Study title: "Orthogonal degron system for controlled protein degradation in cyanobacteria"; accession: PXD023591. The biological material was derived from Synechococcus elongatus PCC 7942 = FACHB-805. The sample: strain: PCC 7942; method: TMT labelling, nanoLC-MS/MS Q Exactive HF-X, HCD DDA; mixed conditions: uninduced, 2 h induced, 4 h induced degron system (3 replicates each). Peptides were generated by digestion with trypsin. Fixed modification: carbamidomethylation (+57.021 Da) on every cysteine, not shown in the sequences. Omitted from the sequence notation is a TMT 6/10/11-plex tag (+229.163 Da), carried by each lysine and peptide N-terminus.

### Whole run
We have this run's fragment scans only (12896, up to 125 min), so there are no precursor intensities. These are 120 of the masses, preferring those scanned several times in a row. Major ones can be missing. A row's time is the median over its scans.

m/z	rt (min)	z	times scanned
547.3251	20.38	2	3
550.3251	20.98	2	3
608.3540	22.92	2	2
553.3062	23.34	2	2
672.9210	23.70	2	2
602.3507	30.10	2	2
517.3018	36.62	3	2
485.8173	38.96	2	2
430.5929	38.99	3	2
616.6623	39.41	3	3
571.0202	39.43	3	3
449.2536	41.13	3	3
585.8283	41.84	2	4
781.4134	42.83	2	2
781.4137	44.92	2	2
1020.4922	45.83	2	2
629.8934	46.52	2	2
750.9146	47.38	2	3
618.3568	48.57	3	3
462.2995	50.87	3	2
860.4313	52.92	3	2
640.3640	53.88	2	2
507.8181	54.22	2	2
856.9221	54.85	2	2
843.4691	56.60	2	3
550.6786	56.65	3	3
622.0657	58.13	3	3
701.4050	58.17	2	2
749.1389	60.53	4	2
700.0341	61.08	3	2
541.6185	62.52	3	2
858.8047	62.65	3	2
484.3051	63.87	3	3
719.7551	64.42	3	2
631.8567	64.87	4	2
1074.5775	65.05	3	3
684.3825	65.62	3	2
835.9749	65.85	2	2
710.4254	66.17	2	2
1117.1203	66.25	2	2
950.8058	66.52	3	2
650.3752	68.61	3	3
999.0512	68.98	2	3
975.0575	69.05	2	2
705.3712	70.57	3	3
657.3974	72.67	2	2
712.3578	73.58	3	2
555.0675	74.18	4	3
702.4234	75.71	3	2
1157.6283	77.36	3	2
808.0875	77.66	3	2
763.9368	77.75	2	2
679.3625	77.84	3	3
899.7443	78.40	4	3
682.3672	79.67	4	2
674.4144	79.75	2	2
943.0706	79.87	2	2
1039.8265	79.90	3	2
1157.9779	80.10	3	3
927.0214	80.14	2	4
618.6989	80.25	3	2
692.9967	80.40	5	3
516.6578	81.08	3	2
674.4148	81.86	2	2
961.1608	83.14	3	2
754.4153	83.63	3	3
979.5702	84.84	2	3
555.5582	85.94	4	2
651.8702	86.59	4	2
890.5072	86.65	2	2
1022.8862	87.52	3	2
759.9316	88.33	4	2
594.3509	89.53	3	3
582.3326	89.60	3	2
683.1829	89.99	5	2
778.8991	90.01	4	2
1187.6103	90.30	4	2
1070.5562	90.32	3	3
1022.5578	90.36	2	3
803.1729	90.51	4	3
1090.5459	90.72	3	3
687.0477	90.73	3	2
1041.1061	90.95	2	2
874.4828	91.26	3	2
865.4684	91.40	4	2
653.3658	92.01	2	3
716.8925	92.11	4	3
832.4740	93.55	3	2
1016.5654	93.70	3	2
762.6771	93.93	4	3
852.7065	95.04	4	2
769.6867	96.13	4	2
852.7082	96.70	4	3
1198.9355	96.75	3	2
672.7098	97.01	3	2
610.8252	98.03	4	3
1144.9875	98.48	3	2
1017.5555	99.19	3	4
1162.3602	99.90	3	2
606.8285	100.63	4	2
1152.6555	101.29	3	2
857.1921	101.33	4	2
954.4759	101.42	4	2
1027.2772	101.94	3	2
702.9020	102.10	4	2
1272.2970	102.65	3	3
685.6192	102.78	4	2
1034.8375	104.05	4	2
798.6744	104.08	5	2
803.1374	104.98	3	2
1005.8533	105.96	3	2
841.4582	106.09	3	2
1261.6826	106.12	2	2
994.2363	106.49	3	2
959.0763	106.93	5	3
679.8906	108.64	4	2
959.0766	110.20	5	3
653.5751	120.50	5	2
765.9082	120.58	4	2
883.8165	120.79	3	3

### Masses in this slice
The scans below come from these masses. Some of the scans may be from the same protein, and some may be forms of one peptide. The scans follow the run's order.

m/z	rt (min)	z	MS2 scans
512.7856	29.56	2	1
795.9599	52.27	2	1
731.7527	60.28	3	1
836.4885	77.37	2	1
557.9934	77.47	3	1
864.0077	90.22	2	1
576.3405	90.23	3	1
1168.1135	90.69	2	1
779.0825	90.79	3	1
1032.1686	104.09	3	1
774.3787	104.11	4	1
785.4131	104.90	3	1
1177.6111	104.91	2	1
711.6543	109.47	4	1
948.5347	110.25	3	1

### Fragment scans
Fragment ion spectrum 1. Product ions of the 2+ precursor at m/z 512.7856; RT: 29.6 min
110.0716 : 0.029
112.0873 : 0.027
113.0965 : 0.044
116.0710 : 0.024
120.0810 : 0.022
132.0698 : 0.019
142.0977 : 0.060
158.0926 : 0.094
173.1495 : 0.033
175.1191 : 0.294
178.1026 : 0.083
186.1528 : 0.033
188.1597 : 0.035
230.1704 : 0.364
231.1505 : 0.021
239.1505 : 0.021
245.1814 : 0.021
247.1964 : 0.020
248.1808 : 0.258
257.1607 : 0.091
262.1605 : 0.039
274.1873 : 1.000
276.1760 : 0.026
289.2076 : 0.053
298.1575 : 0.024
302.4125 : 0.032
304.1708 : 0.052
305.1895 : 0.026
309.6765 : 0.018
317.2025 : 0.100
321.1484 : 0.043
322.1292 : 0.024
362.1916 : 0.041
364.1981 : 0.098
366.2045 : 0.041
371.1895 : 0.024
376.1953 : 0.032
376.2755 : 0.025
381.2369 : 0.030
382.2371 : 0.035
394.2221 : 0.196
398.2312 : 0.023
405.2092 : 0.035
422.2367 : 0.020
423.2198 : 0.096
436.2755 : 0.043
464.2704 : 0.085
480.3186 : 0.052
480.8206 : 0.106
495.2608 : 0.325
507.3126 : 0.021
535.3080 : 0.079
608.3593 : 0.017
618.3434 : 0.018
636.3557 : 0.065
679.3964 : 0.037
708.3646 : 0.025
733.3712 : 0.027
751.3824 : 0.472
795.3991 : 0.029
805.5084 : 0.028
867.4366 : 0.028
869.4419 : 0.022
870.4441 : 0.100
Peak identities: {"immonium R-NH3": 112.0873, "immonium F": 120.0810, "y1-NH3+": 158.0926, "y1+": 175.1191, "tag ion": 230.1704, "y2-NH3+": 257.1607, "y2+": 274.1873, "a1+": 289.2076, "b1+": 317.2025, "a2+": 436.2755, "b2+": 464.2704, "a3+": 507.3126, "b3+": 535.3080, "a4+": 608.3593, "b4-H2O+": 618.3434, "b4+": 636.3557, "y6+": 708.3646, "b5-H2O+": 733.3712, "b5+": 751.3824}
Shortlist:
- SFATDVR | 0.99
Protein: Glutathione S-transferase (Synpcc7942_0788, Q31Q49)

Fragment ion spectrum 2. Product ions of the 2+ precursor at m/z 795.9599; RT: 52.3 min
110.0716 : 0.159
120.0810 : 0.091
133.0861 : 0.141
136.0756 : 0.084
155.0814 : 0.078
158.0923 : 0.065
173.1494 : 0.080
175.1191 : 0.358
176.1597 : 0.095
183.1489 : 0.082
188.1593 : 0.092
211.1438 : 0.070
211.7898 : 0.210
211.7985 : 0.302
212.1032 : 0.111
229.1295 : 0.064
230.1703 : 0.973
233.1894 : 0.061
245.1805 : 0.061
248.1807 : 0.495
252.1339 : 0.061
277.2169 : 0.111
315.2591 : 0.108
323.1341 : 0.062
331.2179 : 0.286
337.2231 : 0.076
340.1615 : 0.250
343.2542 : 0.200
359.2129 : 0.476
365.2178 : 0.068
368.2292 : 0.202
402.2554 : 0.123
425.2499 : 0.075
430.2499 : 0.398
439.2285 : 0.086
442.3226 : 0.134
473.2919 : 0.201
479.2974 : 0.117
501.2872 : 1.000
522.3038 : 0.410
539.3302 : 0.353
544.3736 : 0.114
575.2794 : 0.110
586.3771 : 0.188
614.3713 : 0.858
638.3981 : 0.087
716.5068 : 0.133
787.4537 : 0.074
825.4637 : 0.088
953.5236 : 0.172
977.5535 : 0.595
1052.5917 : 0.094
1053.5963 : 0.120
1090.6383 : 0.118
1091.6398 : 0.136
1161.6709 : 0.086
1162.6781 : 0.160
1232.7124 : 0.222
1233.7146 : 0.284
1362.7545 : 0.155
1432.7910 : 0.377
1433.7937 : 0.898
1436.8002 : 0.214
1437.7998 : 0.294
Peak identities: {"internal PG": 155.0814, "y1-NH3+": 158.0923, "y1+": 175.1191, "internal LP-CO": 183.1489, "internal LP": 211.1438, "internal PN": 212.1032, "tag ion": 230.1703, "internal PGP": 252.1339, "a1+": 331.2179, "internal PNQ": 340.1615, "b1+": 359.2129, "internal PGPL": 365.2178, "y3-NH3+": 368.2292, "a2+": 402.2554, "y4-NH3+": 425.2499, "b2+": 430.2499, "internal PNQV": 439.2285, "a3+": 473.2919, "b3+": 501.2872, "y5-NH3+": 522.3038, "y5+": 539.3302, "a4+": 586.3771, "b4+": 614.3713, "y6+": 638.3981, "p-NH3++": 787.4537, "b6+": 825.4637, "b7+": 953.5236, "y9+": 977.5535, "b8+": 1052.5917, "b8+ M+1": 1053.5963, "y10+": 1090.6383, "y10+ M+1": 1091.6398, "y11+": 1161.6709, "y12+": 1232.7124, "y12+ M+1": 1233.7146}
Shortlist:
- EAALPNQVPGPLR | 0.99
Protein: Glutathione S-transferase (Synpcc7942_0788, Q31Q49)

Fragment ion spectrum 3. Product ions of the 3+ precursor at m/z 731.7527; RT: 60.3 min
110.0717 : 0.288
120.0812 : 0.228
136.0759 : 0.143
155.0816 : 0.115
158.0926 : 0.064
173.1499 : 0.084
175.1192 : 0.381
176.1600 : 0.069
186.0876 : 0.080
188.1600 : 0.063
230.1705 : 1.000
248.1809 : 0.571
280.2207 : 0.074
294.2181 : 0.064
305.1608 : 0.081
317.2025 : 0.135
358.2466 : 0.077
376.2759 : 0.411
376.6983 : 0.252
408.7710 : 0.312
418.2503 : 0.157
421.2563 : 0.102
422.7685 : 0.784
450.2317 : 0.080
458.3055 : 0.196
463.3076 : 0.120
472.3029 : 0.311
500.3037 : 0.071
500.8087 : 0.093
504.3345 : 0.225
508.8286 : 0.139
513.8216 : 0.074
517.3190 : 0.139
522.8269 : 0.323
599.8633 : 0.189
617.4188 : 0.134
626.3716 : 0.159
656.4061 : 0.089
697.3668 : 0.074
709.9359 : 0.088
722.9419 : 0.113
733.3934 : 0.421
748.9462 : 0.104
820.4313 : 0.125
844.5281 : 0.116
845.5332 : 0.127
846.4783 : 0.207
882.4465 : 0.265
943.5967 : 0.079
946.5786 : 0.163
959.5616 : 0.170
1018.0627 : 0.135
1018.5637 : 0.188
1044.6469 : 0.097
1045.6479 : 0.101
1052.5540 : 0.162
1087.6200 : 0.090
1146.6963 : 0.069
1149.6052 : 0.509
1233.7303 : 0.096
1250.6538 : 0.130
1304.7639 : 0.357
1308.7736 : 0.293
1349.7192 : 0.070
Peak identities: {"immonium F": 120.0812, "y1-NH3+": 158.0926, "y1+": 175.1192, "tag ion": 230.1705, "b1++": 294.2181, "y2-NH3+": 305.1608, "b2++": 358.2466, "y3+": 421.2563, "b3++": 422.7685, "b4++": 472.3029, "b5-H2O++": 513.8216, "b5++": 522.8269, "b7++": 599.8633, "b8++": 656.4061, "y5+": 697.3668, "b10++": 748.9462, "b3+": 844.5281, "y7+": 882.4465, "b4+": 943.5967, "b5+": 1044.6469, "y9+": 1052.5540, "y10+": 1149.6052, "y11+": 1250.6538, "y12+": 1349.7192}
Shortlist:
- KQEVTPGIGQFEVFR | 0.99
Protein: Glutathione S-transferase (Synpcc7942_0788, Q31Q49)
Probably mixed in: STVTDLLQK [z=2] - y1+ 376.2759, b2+ 418.2503, y2+ 504.3345, b3+ 517.3190, y3+ 617.4188, b5+ 733.3934, y5+ 845.5332, b6+ 846.4783, y6+ 946.5786, b7+ 959.5616, y7+ 1045.6479, b8+ 1087.6200, y8+ 1146.6963

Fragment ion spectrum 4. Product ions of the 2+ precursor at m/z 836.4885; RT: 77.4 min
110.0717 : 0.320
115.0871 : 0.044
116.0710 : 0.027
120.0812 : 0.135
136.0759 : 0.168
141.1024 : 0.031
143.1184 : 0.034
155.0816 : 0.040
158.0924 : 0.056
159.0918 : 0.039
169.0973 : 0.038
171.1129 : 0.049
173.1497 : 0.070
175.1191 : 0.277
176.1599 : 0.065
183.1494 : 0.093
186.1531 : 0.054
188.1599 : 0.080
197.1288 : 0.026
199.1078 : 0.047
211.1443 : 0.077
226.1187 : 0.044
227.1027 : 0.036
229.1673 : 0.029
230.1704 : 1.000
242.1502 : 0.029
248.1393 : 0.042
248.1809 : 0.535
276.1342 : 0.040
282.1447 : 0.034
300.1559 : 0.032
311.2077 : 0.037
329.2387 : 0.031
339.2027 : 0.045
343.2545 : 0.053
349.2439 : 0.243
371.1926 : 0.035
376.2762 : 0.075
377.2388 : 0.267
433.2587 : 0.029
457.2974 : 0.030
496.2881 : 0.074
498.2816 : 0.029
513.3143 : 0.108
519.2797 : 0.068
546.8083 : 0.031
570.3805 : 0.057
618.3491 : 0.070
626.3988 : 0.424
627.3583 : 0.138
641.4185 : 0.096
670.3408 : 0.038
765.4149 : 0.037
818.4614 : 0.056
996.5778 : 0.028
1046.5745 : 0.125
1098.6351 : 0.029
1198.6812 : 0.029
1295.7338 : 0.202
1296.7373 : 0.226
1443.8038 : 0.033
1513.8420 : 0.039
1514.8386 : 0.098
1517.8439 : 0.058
Peak identities: {"immonium F": 120.0812, "y1-NH3+": 158.0924, "y1+": 175.1191, "internal PAG": 226.1187, "tag ion": 230.1704, "internal AGL": 242.1502, "internal PTT-H2O": 282.1447, "internal PTT": 300.1559, "internal IPAG": 339.2027, "a1+": 349.2439, "internal PTTA": 371.1926, "b1+": 377.2388, "y5-NH3+": 496.2881, "y5+": 513.3143, "y6+": 626.3988, "b6+": 818.4614, "y10+": 996.5778, "b8+": 1046.5745, "y12+": 1198.6812, "y13+": 1295.7338, "y13+ M+1": 1296.7373}
Shortlist:
- FPTTAAIDIPAGLR | 0.99
Protein: Glutathione S-transferase (Synpcc7942_0788, Q31Q49)
Probably mixed in: GLGIAHSEPLYVIAIDPIQNR [z=3] - b3+ 457.2974, b4+ 570.3805, y5+ 627.3583, b5+ 641.4185

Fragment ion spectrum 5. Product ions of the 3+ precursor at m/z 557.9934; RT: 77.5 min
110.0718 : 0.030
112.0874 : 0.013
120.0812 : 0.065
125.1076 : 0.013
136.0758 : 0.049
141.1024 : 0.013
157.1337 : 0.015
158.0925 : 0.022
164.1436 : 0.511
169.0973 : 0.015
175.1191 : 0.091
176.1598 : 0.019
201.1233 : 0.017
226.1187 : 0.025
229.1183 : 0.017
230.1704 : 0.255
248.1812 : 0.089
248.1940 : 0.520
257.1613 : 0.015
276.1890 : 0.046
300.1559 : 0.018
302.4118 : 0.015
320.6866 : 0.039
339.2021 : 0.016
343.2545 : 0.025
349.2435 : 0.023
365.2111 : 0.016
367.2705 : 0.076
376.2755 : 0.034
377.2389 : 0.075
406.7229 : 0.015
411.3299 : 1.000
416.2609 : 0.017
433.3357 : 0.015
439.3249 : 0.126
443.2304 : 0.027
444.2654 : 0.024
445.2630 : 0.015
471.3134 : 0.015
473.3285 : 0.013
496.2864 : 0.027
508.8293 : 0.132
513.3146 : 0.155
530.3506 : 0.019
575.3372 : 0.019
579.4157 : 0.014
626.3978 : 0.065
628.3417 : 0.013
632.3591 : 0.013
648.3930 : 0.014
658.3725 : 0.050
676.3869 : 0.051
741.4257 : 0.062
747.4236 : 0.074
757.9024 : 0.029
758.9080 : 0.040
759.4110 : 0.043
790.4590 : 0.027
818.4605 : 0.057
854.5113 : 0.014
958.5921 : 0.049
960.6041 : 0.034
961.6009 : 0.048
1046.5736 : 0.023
Same neutral mass as scan 4, at another charge and at about the same time. Shared peaks include scan 4's b1+, b6+, b8+, y1+, y5+ and y6+.
Peak identities: {"immonium R-NH3": 112.0874, "immonium F": 120.0812, "y1-NH3+": 158.0925, "y1+": 175.1191, "internal PAG": 226.1187, "tag ion": 230.1704, "y5++": 257.1613, "internal PTT": 300.1559, "internal IPAG": 339.2021, "a1+": 349.2435, "b1+": 377.2389, "y4+": 416.2609, "y5-NH3+": 496.2864, "y5+": 513.3146, "b3+": 575.3372, "y6+": 626.3978, "a4+": 648.3930, "b4-H2O+": 658.3725, "b4+": 676.3869, "y7+": 741.4257, "b5+": 747.4236, "b6+": 818.4605, "y8+": 854.5113, "b8+": 1046.5736}
Shortlist:
- FPTTAAIDIPAGLR | 0.99
Protein: Glutathione S-transferase (Synpcc7942_0788, Q31Q49)

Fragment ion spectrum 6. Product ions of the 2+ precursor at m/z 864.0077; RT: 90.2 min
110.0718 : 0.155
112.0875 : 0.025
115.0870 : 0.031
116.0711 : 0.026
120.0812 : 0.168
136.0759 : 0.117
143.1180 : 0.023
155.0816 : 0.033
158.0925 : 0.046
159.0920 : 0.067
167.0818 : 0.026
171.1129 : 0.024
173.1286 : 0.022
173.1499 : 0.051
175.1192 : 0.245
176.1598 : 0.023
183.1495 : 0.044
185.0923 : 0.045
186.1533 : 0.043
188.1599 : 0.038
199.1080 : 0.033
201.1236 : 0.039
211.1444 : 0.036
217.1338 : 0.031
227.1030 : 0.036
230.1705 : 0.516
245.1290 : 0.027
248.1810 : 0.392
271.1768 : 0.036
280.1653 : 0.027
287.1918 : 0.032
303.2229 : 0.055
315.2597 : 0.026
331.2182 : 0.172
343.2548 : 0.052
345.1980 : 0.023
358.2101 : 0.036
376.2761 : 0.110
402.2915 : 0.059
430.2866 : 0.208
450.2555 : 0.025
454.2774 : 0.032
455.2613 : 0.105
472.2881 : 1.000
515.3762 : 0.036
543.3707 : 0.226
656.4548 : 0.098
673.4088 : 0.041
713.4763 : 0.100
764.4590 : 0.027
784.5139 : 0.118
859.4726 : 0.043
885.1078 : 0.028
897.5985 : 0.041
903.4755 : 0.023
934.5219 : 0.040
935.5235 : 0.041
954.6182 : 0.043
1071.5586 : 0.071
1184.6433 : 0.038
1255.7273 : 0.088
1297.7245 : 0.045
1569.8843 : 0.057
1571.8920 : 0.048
Peak identities: {"immonium R-NH3": 112.0875, "internal LG-CO": 143.1180, "y1-NH3+": 158.0925, "immonium W": 159.0920, "internal PS-H2O": 167.0818, "internal LG": 171.1129, "internal SL-CO": 173.1286, "y1+": 175.1192, "internal PS": 185.0923, "internal SL": 201.1236, "tag ion": 230.1705, "y2-NH3+": 271.1768, "a1+": 303.2229, "b1+": 331.2182, "y3-NH3+": 358.2101, "a2+": 402.2915, "b2+": 430.2866, "y4-H2O+": 454.2774, "y4-NH3+": 455.2613, "y4+": 472.2881, "a3+": 515.3762, "b3+": 543.3707, "b4+": 656.4548, "b5+": 713.4763, "b6+": 784.5139, "b7+": 897.5985, "b8+": 954.6182, "y10+": 1071.5586, "y11+": 1184.6433, "b10+": 1255.7273, "y12+": 1297.7245}
Shortlist:
- TVLLGALGWDPSLR | 0.99
Protein: Glutathione S-transferase (Synpcc7942_0788, Q31Q49)

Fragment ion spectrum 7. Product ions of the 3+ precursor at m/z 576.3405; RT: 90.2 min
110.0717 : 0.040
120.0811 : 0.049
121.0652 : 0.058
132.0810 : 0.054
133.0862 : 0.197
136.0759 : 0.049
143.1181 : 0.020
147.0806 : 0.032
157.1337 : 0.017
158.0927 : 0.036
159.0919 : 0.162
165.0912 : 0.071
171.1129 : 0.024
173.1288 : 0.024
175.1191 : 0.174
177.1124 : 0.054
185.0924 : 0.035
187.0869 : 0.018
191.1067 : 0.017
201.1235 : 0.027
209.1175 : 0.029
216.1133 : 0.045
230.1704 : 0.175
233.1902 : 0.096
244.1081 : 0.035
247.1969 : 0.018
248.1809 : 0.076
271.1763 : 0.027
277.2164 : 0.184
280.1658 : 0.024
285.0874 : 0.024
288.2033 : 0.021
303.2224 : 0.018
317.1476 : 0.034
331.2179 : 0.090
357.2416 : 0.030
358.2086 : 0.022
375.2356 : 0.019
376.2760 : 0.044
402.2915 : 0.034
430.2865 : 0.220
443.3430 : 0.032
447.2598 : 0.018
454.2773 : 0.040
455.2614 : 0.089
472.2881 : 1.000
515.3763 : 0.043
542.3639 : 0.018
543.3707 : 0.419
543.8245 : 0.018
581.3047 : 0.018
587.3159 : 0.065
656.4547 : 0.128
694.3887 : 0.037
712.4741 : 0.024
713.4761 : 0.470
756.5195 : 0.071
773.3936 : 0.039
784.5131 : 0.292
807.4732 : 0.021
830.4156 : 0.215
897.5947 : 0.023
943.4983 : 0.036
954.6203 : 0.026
The same neutral mass as scan 6, at another charge and at about the same time. Recurring here: scan 6's b3+, b4+, b5+, b6+, b7+, b8+, y1+ and y4+.
Peak identities: {"internal LG-CO": 143.1181, "y1-NH3+": 158.0927, "immonium W": 159.0919, "internal LG": 171.1129, "internal SL-CO": 173.1288, "y1+": 175.1191, "internal PS": 185.0924, "internal SL": 201.1235, "internal GW-CO": 216.1133, "tag ion": 230.1704, "internal GW": 244.1081, "y2-NH3+": 271.1763, "y2+": 288.2033, "a1+": 303.2224, "b1+": 331.2179, "y3-NH3+": 358.2086, "y3+": 375.2356, "a2+": 402.2915, "b2+": 430.2865, "y4-H2O+": 454.2773, "y4-NH3+": 455.2614, "y4+": 472.2881, "a3+": 515.3763, "b3+": 543.3707, "y5+": 587.3159, "b4+": 656.4547, "b5+": 713.4761, "a6+": 756.5195, "y6+": 773.3936, "b6+": 784.5131, "y7+": 830.4156, "b7+": 897.5947, "y8+": 943.4983, "b8+": 954.6203}
Shortlist:
- TVLLGALGWDPSLR | 0.99
Protein: Glutathione S-transferase (Synpcc7942_0788, Q31Q49)

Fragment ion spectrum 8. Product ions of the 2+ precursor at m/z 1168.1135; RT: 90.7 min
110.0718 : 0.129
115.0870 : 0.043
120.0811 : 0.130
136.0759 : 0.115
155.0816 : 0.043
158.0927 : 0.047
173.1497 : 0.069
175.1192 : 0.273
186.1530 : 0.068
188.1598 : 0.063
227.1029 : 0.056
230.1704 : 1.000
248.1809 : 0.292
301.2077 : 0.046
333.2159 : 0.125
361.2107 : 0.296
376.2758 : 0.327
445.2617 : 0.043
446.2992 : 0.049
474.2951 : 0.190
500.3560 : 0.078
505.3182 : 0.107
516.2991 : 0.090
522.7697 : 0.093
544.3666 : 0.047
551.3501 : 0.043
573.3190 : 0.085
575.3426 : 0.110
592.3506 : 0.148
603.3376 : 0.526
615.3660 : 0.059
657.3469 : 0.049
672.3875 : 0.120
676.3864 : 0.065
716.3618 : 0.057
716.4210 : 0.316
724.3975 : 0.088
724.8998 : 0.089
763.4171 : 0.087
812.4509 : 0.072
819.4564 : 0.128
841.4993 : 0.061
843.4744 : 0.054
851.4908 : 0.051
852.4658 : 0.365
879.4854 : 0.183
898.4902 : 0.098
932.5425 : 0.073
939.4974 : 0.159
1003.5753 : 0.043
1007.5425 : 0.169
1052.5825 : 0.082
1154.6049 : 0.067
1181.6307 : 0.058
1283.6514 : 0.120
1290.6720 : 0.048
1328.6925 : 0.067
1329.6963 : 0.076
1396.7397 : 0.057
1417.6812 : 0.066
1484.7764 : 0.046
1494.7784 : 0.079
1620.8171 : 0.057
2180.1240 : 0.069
Peak identities: {"immonium F": 120.0811, "immonium Y": 136.0759, "tag ion": 230.1704, "a1+": 333.2159, "b1+": 361.2107, "y1+": 376.2758, "a2+": 446.2992, "b2+": 474.2951, "y2+": 505.3182, "a3+": 575.3426, "y3+": 592.3506, "b3+": 603.3376, "b4+": 716.4210, "a5+": 851.4908, "y5+": 852.4658, "b5+": 879.4854, "y6+": 939.4974, "b6+": 1007.5425, "y7+": 1052.5825, "b7+": 1154.6049, "y8+": 1181.6307, "b8+": 1283.6514, "y9+": 1328.6925, "y9+ M+1": 1329.6963, "b9+": 1396.7397}
Shortlist:
- MLELYQFELSPYSEK | 0.99
Protein: Glutathione S-transferase (Synpcc7942_0788, Q31Q49)

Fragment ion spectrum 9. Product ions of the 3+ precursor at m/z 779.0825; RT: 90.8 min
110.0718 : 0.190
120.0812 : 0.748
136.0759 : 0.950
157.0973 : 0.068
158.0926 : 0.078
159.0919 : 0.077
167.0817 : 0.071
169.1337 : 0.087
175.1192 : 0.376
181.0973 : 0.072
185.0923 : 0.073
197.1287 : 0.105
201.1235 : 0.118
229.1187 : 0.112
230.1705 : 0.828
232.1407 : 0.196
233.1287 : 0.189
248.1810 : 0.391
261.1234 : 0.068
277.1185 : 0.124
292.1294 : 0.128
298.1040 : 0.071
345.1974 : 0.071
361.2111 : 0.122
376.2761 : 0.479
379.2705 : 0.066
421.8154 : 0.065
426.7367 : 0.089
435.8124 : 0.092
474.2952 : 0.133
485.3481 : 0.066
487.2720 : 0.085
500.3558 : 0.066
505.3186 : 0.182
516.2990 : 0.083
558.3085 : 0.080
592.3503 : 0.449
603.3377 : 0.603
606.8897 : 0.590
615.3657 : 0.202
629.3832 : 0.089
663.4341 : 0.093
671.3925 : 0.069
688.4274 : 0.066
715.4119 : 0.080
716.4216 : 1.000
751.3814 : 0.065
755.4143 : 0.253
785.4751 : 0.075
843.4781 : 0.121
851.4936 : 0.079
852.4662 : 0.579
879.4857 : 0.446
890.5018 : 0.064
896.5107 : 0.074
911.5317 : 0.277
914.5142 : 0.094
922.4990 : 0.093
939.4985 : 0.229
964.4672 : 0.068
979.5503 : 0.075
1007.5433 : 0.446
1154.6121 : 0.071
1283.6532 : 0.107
The same neutral mass as scan 8, at another charge and at about the same time. Recurring here: that scan's b6+, b7+, b8+, y1+, y2+, y3+, y5+ and y6+.
Peak identities: {"immonium F": 120.0812, "immonium Y": 136.0759, "internal SP-CO": 157.0973, "internal SP-H2O": 167.0817, "internal SP": 185.0923, "internal LS": 201.1235, "tag ion": 230.1705, "internal PY-CO": 233.1287, "internal PY": 261.1234, "internal FE": 277.1185, "internal YQ": 292.1294, "b1+": 361.2111, "y1+": 376.2761, "y5++": 426.7367, "b2+": 474.2952, "y2+": 505.3186, "y3+": 592.3503, "b3+": 603.3377, "a4+": 688.4274, "b4+": 716.4216, "y4+": 755.4143, "a5+": 851.4936, "y5+": 852.4662, "b5+": 879.4857, "y6+": 939.4985, "a6+": 979.5503, "b6+": 1007.5433, "b7+": 1154.6121, "b8+": 1283.6532}
Shortlist:
- MLELYQFELSPYSEK | 0.99
Protein: Glutathione S-transferase (Synpcc7942_0788, Q31Q49)

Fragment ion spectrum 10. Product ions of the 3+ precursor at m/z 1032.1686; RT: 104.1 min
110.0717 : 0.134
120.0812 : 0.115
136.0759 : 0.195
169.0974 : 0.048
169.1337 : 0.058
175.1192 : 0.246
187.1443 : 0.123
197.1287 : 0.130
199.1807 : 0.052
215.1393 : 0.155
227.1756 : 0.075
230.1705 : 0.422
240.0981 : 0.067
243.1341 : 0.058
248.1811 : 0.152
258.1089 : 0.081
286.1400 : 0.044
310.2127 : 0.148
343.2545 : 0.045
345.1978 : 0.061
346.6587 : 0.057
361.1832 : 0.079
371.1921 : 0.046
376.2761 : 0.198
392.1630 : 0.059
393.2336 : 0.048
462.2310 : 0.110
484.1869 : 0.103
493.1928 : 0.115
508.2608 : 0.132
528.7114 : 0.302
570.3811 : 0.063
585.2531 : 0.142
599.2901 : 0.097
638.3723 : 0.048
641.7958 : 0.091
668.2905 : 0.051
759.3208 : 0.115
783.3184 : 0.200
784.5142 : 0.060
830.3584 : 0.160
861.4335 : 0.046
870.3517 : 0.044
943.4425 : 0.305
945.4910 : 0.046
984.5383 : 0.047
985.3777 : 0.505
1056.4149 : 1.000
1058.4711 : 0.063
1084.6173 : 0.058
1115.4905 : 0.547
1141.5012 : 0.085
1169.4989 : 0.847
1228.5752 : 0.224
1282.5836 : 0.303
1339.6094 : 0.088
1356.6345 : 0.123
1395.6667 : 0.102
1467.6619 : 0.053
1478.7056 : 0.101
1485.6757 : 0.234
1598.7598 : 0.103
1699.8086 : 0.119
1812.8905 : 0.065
Peak identities: {"immonium H": 110.0717, "immonium Y": 136.0759, "y1+": 175.1192, "internal LT-CO": 187.1443, "internal LT-H2O": 197.1287, "internal LL-CO": 199.1807, "internal LT": 215.1393, "internal LL": 227.1756, "tag ion": 230.1705, "internal EQ-H2O": 240.0981, "internal IE": 243.1341, "internal EQ": 258.1089, "internal IGD": 286.1400, "y3+": 361.1832, "internal IEQ": 371.1921, "b1+": 393.2336, "y4+": 462.2310, "b2+": 508.2608, "y5+": 599.2901, "b3+": 668.2905, "y6+": 759.3208, "b4+": 783.3184, "y7+": 830.3584, "b5+": 870.3517, "y8+": 943.4425, "b6+": 985.3777, "b7+": 1056.4149, "y9+": 1058.4711, "y10+": 1115.4905, "a8+": 1141.5012, "b8+": 1169.4989, "y11+": 1228.5752, "b9+": 1282.5836, "y12-NH3+": 1339.6094, "y12+": 1356.6345, "b10+": 1395.6667, "y13-H2O+": 1467.6619, "b11-H2O+": 1478.7056, "y13+": 1485.6757, "y14+": 1598.7598, "y15+": 1699.8086, "y16+": 1812.8905}
Shortlist:
- YDCDSDALLLTIEQIGDIACHTGER | 0.99
Protein: Histidine biosynthesis bifunctional protein HisIE (hisI, Q31LP4)

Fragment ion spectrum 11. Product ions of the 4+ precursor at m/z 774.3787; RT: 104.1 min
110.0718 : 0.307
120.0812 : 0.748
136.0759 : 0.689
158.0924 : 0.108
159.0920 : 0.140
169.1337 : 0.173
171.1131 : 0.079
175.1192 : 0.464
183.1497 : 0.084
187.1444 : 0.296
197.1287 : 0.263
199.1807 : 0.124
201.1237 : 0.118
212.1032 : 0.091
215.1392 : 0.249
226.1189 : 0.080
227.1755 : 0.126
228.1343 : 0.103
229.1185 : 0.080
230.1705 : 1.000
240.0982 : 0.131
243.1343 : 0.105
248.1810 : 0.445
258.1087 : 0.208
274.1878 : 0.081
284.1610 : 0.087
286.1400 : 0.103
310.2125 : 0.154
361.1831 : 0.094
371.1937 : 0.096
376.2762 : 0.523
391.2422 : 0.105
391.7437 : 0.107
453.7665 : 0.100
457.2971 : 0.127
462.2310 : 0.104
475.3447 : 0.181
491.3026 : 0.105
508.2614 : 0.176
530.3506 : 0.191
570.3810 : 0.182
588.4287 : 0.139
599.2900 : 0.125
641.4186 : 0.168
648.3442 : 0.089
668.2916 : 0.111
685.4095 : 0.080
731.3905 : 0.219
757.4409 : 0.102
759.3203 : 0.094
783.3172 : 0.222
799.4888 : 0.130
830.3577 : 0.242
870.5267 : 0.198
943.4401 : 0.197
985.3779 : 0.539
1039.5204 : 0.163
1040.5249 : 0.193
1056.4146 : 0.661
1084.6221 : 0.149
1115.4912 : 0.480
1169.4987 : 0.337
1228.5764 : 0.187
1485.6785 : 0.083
Same neutral mass as scan 10, at another charge and at about the same time. The peaks in common include that scan's y4+, y5+, y6+, y7+, y8+, y10+, y11+ and y13+.
Peak identities: {"immonium H": 110.0718, "immonium Y": 136.0759, "y1-NH3+": 158.0924, "y1+": 175.1192, "tag ion": 230.1705, "internal IGD": 286.1400, "y3+": 361.1831, "internal IEQ": 371.1937, "y4+": 462.2310, "b2+": 508.2614, "y5+": 599.2900, "b3+": 668.2916, "y6+": 759.3203, "b4+": 783.3172, "y7+": 830.3577, "y8+": 943.4401, "b6+": 985.3779, "b7+": 1056.4146, "y10+": 1115.4912, "b8+": 1169.4987, "y11+": 1228.5764, "y13+": 1485.6785}
Shortlist:
- YDCDSDALLLTIEQIGDIACHTGER | 0.90
Protein: Histidine biosynthesis bifunctional protein HisIE (hisI, Q31LP4)

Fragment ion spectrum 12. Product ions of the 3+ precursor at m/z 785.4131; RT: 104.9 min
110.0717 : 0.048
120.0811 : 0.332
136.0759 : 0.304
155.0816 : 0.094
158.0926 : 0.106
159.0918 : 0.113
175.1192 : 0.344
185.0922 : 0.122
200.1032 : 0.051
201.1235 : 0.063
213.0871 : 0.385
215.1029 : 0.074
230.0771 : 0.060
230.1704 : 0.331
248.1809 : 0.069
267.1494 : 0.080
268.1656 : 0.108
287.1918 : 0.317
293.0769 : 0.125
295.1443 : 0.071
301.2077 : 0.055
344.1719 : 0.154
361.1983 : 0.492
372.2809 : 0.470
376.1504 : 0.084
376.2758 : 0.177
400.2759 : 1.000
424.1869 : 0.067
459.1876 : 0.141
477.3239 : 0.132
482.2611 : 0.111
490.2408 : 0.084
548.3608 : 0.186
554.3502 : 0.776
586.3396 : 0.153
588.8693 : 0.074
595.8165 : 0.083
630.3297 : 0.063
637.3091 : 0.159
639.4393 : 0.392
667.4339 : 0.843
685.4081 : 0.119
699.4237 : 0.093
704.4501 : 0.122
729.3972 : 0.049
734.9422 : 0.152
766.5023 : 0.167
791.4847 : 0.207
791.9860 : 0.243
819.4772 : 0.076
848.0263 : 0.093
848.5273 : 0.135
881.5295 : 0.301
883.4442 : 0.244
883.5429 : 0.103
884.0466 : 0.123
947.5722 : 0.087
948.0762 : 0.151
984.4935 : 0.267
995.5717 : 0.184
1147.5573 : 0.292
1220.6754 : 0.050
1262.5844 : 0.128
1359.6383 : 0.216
Peak identities: {"immonium F": 120.0811, "immonium Y": 136.0759, "internal PG": 155.0816, "y1-NH3+": 158.0926, "immonium W": 159.0918, "y1+": 175.1192, "internal PD-CO": 185.0922, "internal TV": 201.1235, "internal PD": 213.0871, "internal VD": 215.1029, "internal DN": 230.0771, "tag ion": 230.1704, "internal FF-CO": 267.1494, "internal IPG": 268.1656, "b1+": 287.1918, "internal FF": 295.1443, "y2-NH3+": 344.1719, "y2+": 361.1983, "a2+": 372.2809, "internal PDY": 376.1504, "b2+": 400.2759, "internal FFE": 424.1869, "internal PGLVD": 482.2611, "y3+": 490.2408, "b4+": 554.3502, "y4+": 637.3091, "a5+": 639.4393, "b5+": 667.4339, "b6+": 766.5023, "b7+": 881.5295, "y6+": 883.4442, "y7+": 984.4935, "b8+": 995.5717, "y8+": 1147.5573, "y9+": 1262.5844, "y10+": 1359.6383}
Shortlist:
- GIPGLVDNPDYTVFFEWR | 0.90
Protein: Glutathione S-transferase (Synpcc7942_0788, Q31Q49)
Probably mixed in: AIGDLPSKEVLIAQIAGAINGVATK [z=4] - y1+ 376.2758, y2+ 477.3239, y3+ 548.3608, b4+ 586.3396, b5+ 699.4237, y5+ 704.4501

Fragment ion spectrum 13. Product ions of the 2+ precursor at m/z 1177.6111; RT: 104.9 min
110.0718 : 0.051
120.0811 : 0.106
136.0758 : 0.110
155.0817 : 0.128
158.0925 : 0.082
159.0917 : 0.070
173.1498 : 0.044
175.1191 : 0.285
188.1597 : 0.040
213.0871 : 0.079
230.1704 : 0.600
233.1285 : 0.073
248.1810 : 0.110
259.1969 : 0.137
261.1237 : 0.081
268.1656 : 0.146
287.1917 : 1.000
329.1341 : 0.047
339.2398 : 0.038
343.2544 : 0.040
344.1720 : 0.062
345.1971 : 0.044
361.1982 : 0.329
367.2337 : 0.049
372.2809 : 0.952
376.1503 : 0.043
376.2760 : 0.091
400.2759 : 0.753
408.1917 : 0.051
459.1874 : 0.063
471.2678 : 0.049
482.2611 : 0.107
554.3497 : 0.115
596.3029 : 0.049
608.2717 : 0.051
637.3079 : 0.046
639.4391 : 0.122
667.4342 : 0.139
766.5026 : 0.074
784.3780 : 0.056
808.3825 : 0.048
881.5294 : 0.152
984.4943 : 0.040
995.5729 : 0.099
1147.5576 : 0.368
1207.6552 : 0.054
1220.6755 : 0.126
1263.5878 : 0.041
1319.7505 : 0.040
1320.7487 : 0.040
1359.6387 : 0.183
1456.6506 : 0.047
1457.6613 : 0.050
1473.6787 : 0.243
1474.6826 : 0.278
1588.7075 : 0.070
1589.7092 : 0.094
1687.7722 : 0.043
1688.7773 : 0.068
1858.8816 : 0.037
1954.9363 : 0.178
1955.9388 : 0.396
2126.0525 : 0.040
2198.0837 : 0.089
Same neutral mass as scan 12, in a different charge state and at about the same time. Shared peaks include scan 12's b7+, b8+, y1+, y2+, y4+, y7+, y8+ and y10+.
Peak identities: {"immonium F": 120.0811, "immonium Y": 136.0758, "internal PG": 155.0817, "y1-NH3+": 158.0925, "immonium W": 159.0917, "y1+": 175.1191, "internal PD": 213.0871, "tag ion": 230.1704, "a1+": 259.1969, "internal IPG": 268.1656, "b1+": 287.1917, "y2-NH3+": 344.1720, "y2+": 361.1982, "internal PGLV": 367.2337, "a2+": 372.2809, "internal PDY": 376.1503, "b2+": 400.2759, "internal PGLVD": 482.2611, "b4+": 554.3497, "internal PGLVDN": 596.3029, "y4+": 637.3079, "a5+": 639.4391, "b5+": 667.4342, "b6+": 766.5026, "y5+": 784.3780, "b7+": 881.5294, "y7+": 984.4943, "b8+": 995.5729, "y8+": 1147.5576, "b10+": 1207.6552, "y10+": 1359.6387, "y11-NH3+": 1456.6506, "y11-NH3+ M+1": 1457.6613, "y11+": 1473.6787, "y11+ M+1": 1474.6826, "y12+": 1588.7075, "y12+ M+1": 1589.7092, "y13+": 1687.7722, "y13+ M+1": 1688.7773, "y16+": 1954.9363, "y16+ M+1": 1955.9388}
Shortlist:
- GIPGLVDNPDYTVFFEWR | 0.99
Protein: Glutathione S-transferase (Synpcc7942_0788, Q31Q49)

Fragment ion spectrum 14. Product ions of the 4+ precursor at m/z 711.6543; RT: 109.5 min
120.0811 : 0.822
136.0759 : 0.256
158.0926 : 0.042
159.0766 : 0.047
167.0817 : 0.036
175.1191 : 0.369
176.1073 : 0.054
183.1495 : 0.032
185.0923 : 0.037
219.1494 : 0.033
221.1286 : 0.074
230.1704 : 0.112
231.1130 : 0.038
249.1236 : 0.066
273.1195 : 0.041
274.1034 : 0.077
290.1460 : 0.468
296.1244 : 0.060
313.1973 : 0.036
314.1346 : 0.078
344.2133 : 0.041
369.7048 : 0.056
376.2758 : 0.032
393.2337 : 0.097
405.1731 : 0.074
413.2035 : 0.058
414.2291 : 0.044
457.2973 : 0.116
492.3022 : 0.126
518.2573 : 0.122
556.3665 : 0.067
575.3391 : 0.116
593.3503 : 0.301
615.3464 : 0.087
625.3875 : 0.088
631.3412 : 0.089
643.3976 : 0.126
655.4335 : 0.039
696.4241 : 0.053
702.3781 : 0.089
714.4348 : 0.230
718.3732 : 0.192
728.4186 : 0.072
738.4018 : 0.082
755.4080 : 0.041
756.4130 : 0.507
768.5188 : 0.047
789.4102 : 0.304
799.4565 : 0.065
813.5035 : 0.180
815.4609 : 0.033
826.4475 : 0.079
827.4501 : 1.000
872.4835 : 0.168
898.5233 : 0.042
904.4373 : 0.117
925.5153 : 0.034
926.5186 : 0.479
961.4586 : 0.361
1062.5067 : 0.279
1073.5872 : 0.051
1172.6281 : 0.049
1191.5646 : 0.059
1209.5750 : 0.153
Peak identities: {"immonium F": 120.0811, "y1-NH3+": 158.0926, "y1+": 175.1191, "tag ion": 230.1704, "internal PSE-H2O": 296.1244, "internal PSE": 314.1346, "b1+": 344.2133, "internal VPSE": 413.2035, "b2+": 457.2973, "b3+": 556.3665, "y5+": 615.3464, "b4-H2O+": 625.3875, "b4+": 643.3976, "b5-H2O+": 696.4241, "y6+": 702.3781, "b5+": 714.4348, "b6+": 813.5035, "y7+": 815.4609, "y8+": 872.4835, "y12+": 1172.6281}
Shortlist:
- NLVSAVPSEVFSVLGSGVGLSPETLR | 0.90
Protein: Glutathione S-transferase (Synpcc7942_0788, Q31Q49)
Probably mixed in: YVTYAVFTGDASILDDR [z=3] - y2+ 290.1460, y3+ 405.1731, b2+ 492.3022, y4+ 518.2573, b3+ 593.3503, y5+ 631.3412, y6+ 718.3732, b4+ 756.4130, y7+ 789.4102, b5+ 827.4501, y8+ 904.4373, b6+ 926.5186, y9+ 961.4586, y10+ 1062.5067, b7+ 1073.5872, y11+ 1209.5750

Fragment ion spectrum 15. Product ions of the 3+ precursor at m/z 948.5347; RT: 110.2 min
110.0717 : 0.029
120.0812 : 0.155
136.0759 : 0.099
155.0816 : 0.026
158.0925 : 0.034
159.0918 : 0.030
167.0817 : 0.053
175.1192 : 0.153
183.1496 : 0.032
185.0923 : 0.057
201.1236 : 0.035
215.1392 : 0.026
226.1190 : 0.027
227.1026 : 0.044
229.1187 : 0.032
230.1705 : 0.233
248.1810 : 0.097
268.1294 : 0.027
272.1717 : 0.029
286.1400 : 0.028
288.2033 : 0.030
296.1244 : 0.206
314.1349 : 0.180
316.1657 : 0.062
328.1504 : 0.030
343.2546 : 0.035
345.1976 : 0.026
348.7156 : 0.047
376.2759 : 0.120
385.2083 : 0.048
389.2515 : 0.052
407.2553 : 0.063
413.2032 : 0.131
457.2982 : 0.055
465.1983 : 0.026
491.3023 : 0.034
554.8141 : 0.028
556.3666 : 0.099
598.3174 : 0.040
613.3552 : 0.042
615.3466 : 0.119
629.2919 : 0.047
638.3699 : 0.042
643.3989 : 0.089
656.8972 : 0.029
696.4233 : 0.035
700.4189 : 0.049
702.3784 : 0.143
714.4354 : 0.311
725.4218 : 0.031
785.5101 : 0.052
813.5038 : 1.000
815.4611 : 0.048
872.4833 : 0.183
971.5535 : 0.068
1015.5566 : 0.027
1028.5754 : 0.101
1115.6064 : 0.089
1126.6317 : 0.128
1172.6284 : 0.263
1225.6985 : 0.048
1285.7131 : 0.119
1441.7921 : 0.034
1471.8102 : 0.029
Same neutral mass as scan 14, at another charge. Recurring here: that scan's b5+, b6+, y1+, y5+, y6+, y7+, y8+ and y12+.
Peak identities: {"immonium F": 120.0812, "y1-NH3+": 158.0925, "internal PS-H2O": 167.0817, "y1+": 175.1192, "internal PS": 185.0923, "internal LS": 201.1236, "internal TL": 215.1392, "internal PE": 227.1026, "internal EV": 229.1187, "tag ion": 230.1705, "y2+": 288.2033, "internal PSE-H2O": 296.1244, "internal PSE": 314.1349, "internal PET": 328.1504, "y3+": 389.2515, "internal VPSE": 413.2032, "b2+": 457.2982, "b3+": 556.3666, "y5-NH3+": 598.3174, "y5+": 615.3466, "b4+": 643.3989, "b5-H2O+": 696.4233, "y6+": 702.3784, "b5+": 714.4354, "a6+": 785.5101, "b6+": 813.5038, "y7+": 815.4611, "y8+": 872.4833, "y9+": 971.5535, "y10+": 1028.5754, "y11+": 1115.6064, "b9+": 1126.6317, "y12+": 1172.6284, "b10+": 1225.6985, "y13+": 1285.7131, "b12-H2O+": 1441.7921, "y15+": 1471.8102}
Shortlist:
- NLVSAVPSEVFSVLGSGVGLSPETLR | 0.99
Protein: Glutathione S-transferase (Synpcc7942_0788, Q31Q49)

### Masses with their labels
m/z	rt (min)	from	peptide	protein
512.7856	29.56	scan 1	SFATDVR	Glutathione S-transferase (Q31Q49)
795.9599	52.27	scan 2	EAALPNQVPGPLR	Glutathione S-transferase (Q31Q49)
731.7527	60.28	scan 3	KQEVTPGIGQFEVFR	Glutathione S-transferase (Q31Q49)
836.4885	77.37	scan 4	FPTTAAIDIPAGLR	Glutathione S-transferase (Q31Q49)
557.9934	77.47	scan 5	FPTTAAIDIPAGLR	Glutathione S-transferase (Q31Q49)
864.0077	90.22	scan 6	TVLLGALGWDPSLR	Glutathione S-transferase (Q31Q49)
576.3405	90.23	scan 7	TVLLGALGWDPSLR	Glutathione S-transferase (Q31Q49)
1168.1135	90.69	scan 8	MLELYQFELSPYSEK	Glutathione S-transferase (Q31Q49)
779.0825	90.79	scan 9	MLELYQFELSPYSEK	Glutathione S-transferase (Q31Q49)
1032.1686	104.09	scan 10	YDCDSDALLLTIEQIGDIACHTGER	hisI
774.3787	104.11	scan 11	YDCDSDALLLTIEQIGDIACHTGER	hisI
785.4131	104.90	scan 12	GIPGLVDNPDYTVFFEWR	Glutathione S-transferase (Q31Q49)
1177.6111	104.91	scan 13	GIPGLVDNPDYTVFFEWR	Glutathione S-transferase (Q31Q49)
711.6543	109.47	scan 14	NLVSAVPSEVFSVLGSGVGLSPETLR	Glutathione S-transferase (Q31Q49)
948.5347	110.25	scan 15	NLVSAVPSEVFSVLGSGVGLSPETLR	Glutathione S-transferase (Q31Q49)

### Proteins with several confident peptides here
- Scans 1, 2, 3, 4, 5, 6, 7, 8, 9, 12, 13, 14 and 15: 8 peptides of Glutathione S-transferase (Synpcc7942_0788, Q31Q49). These scans cover residues 1-15, 29-43, 100-159, 203-216 and 219-236 of its 264 residues.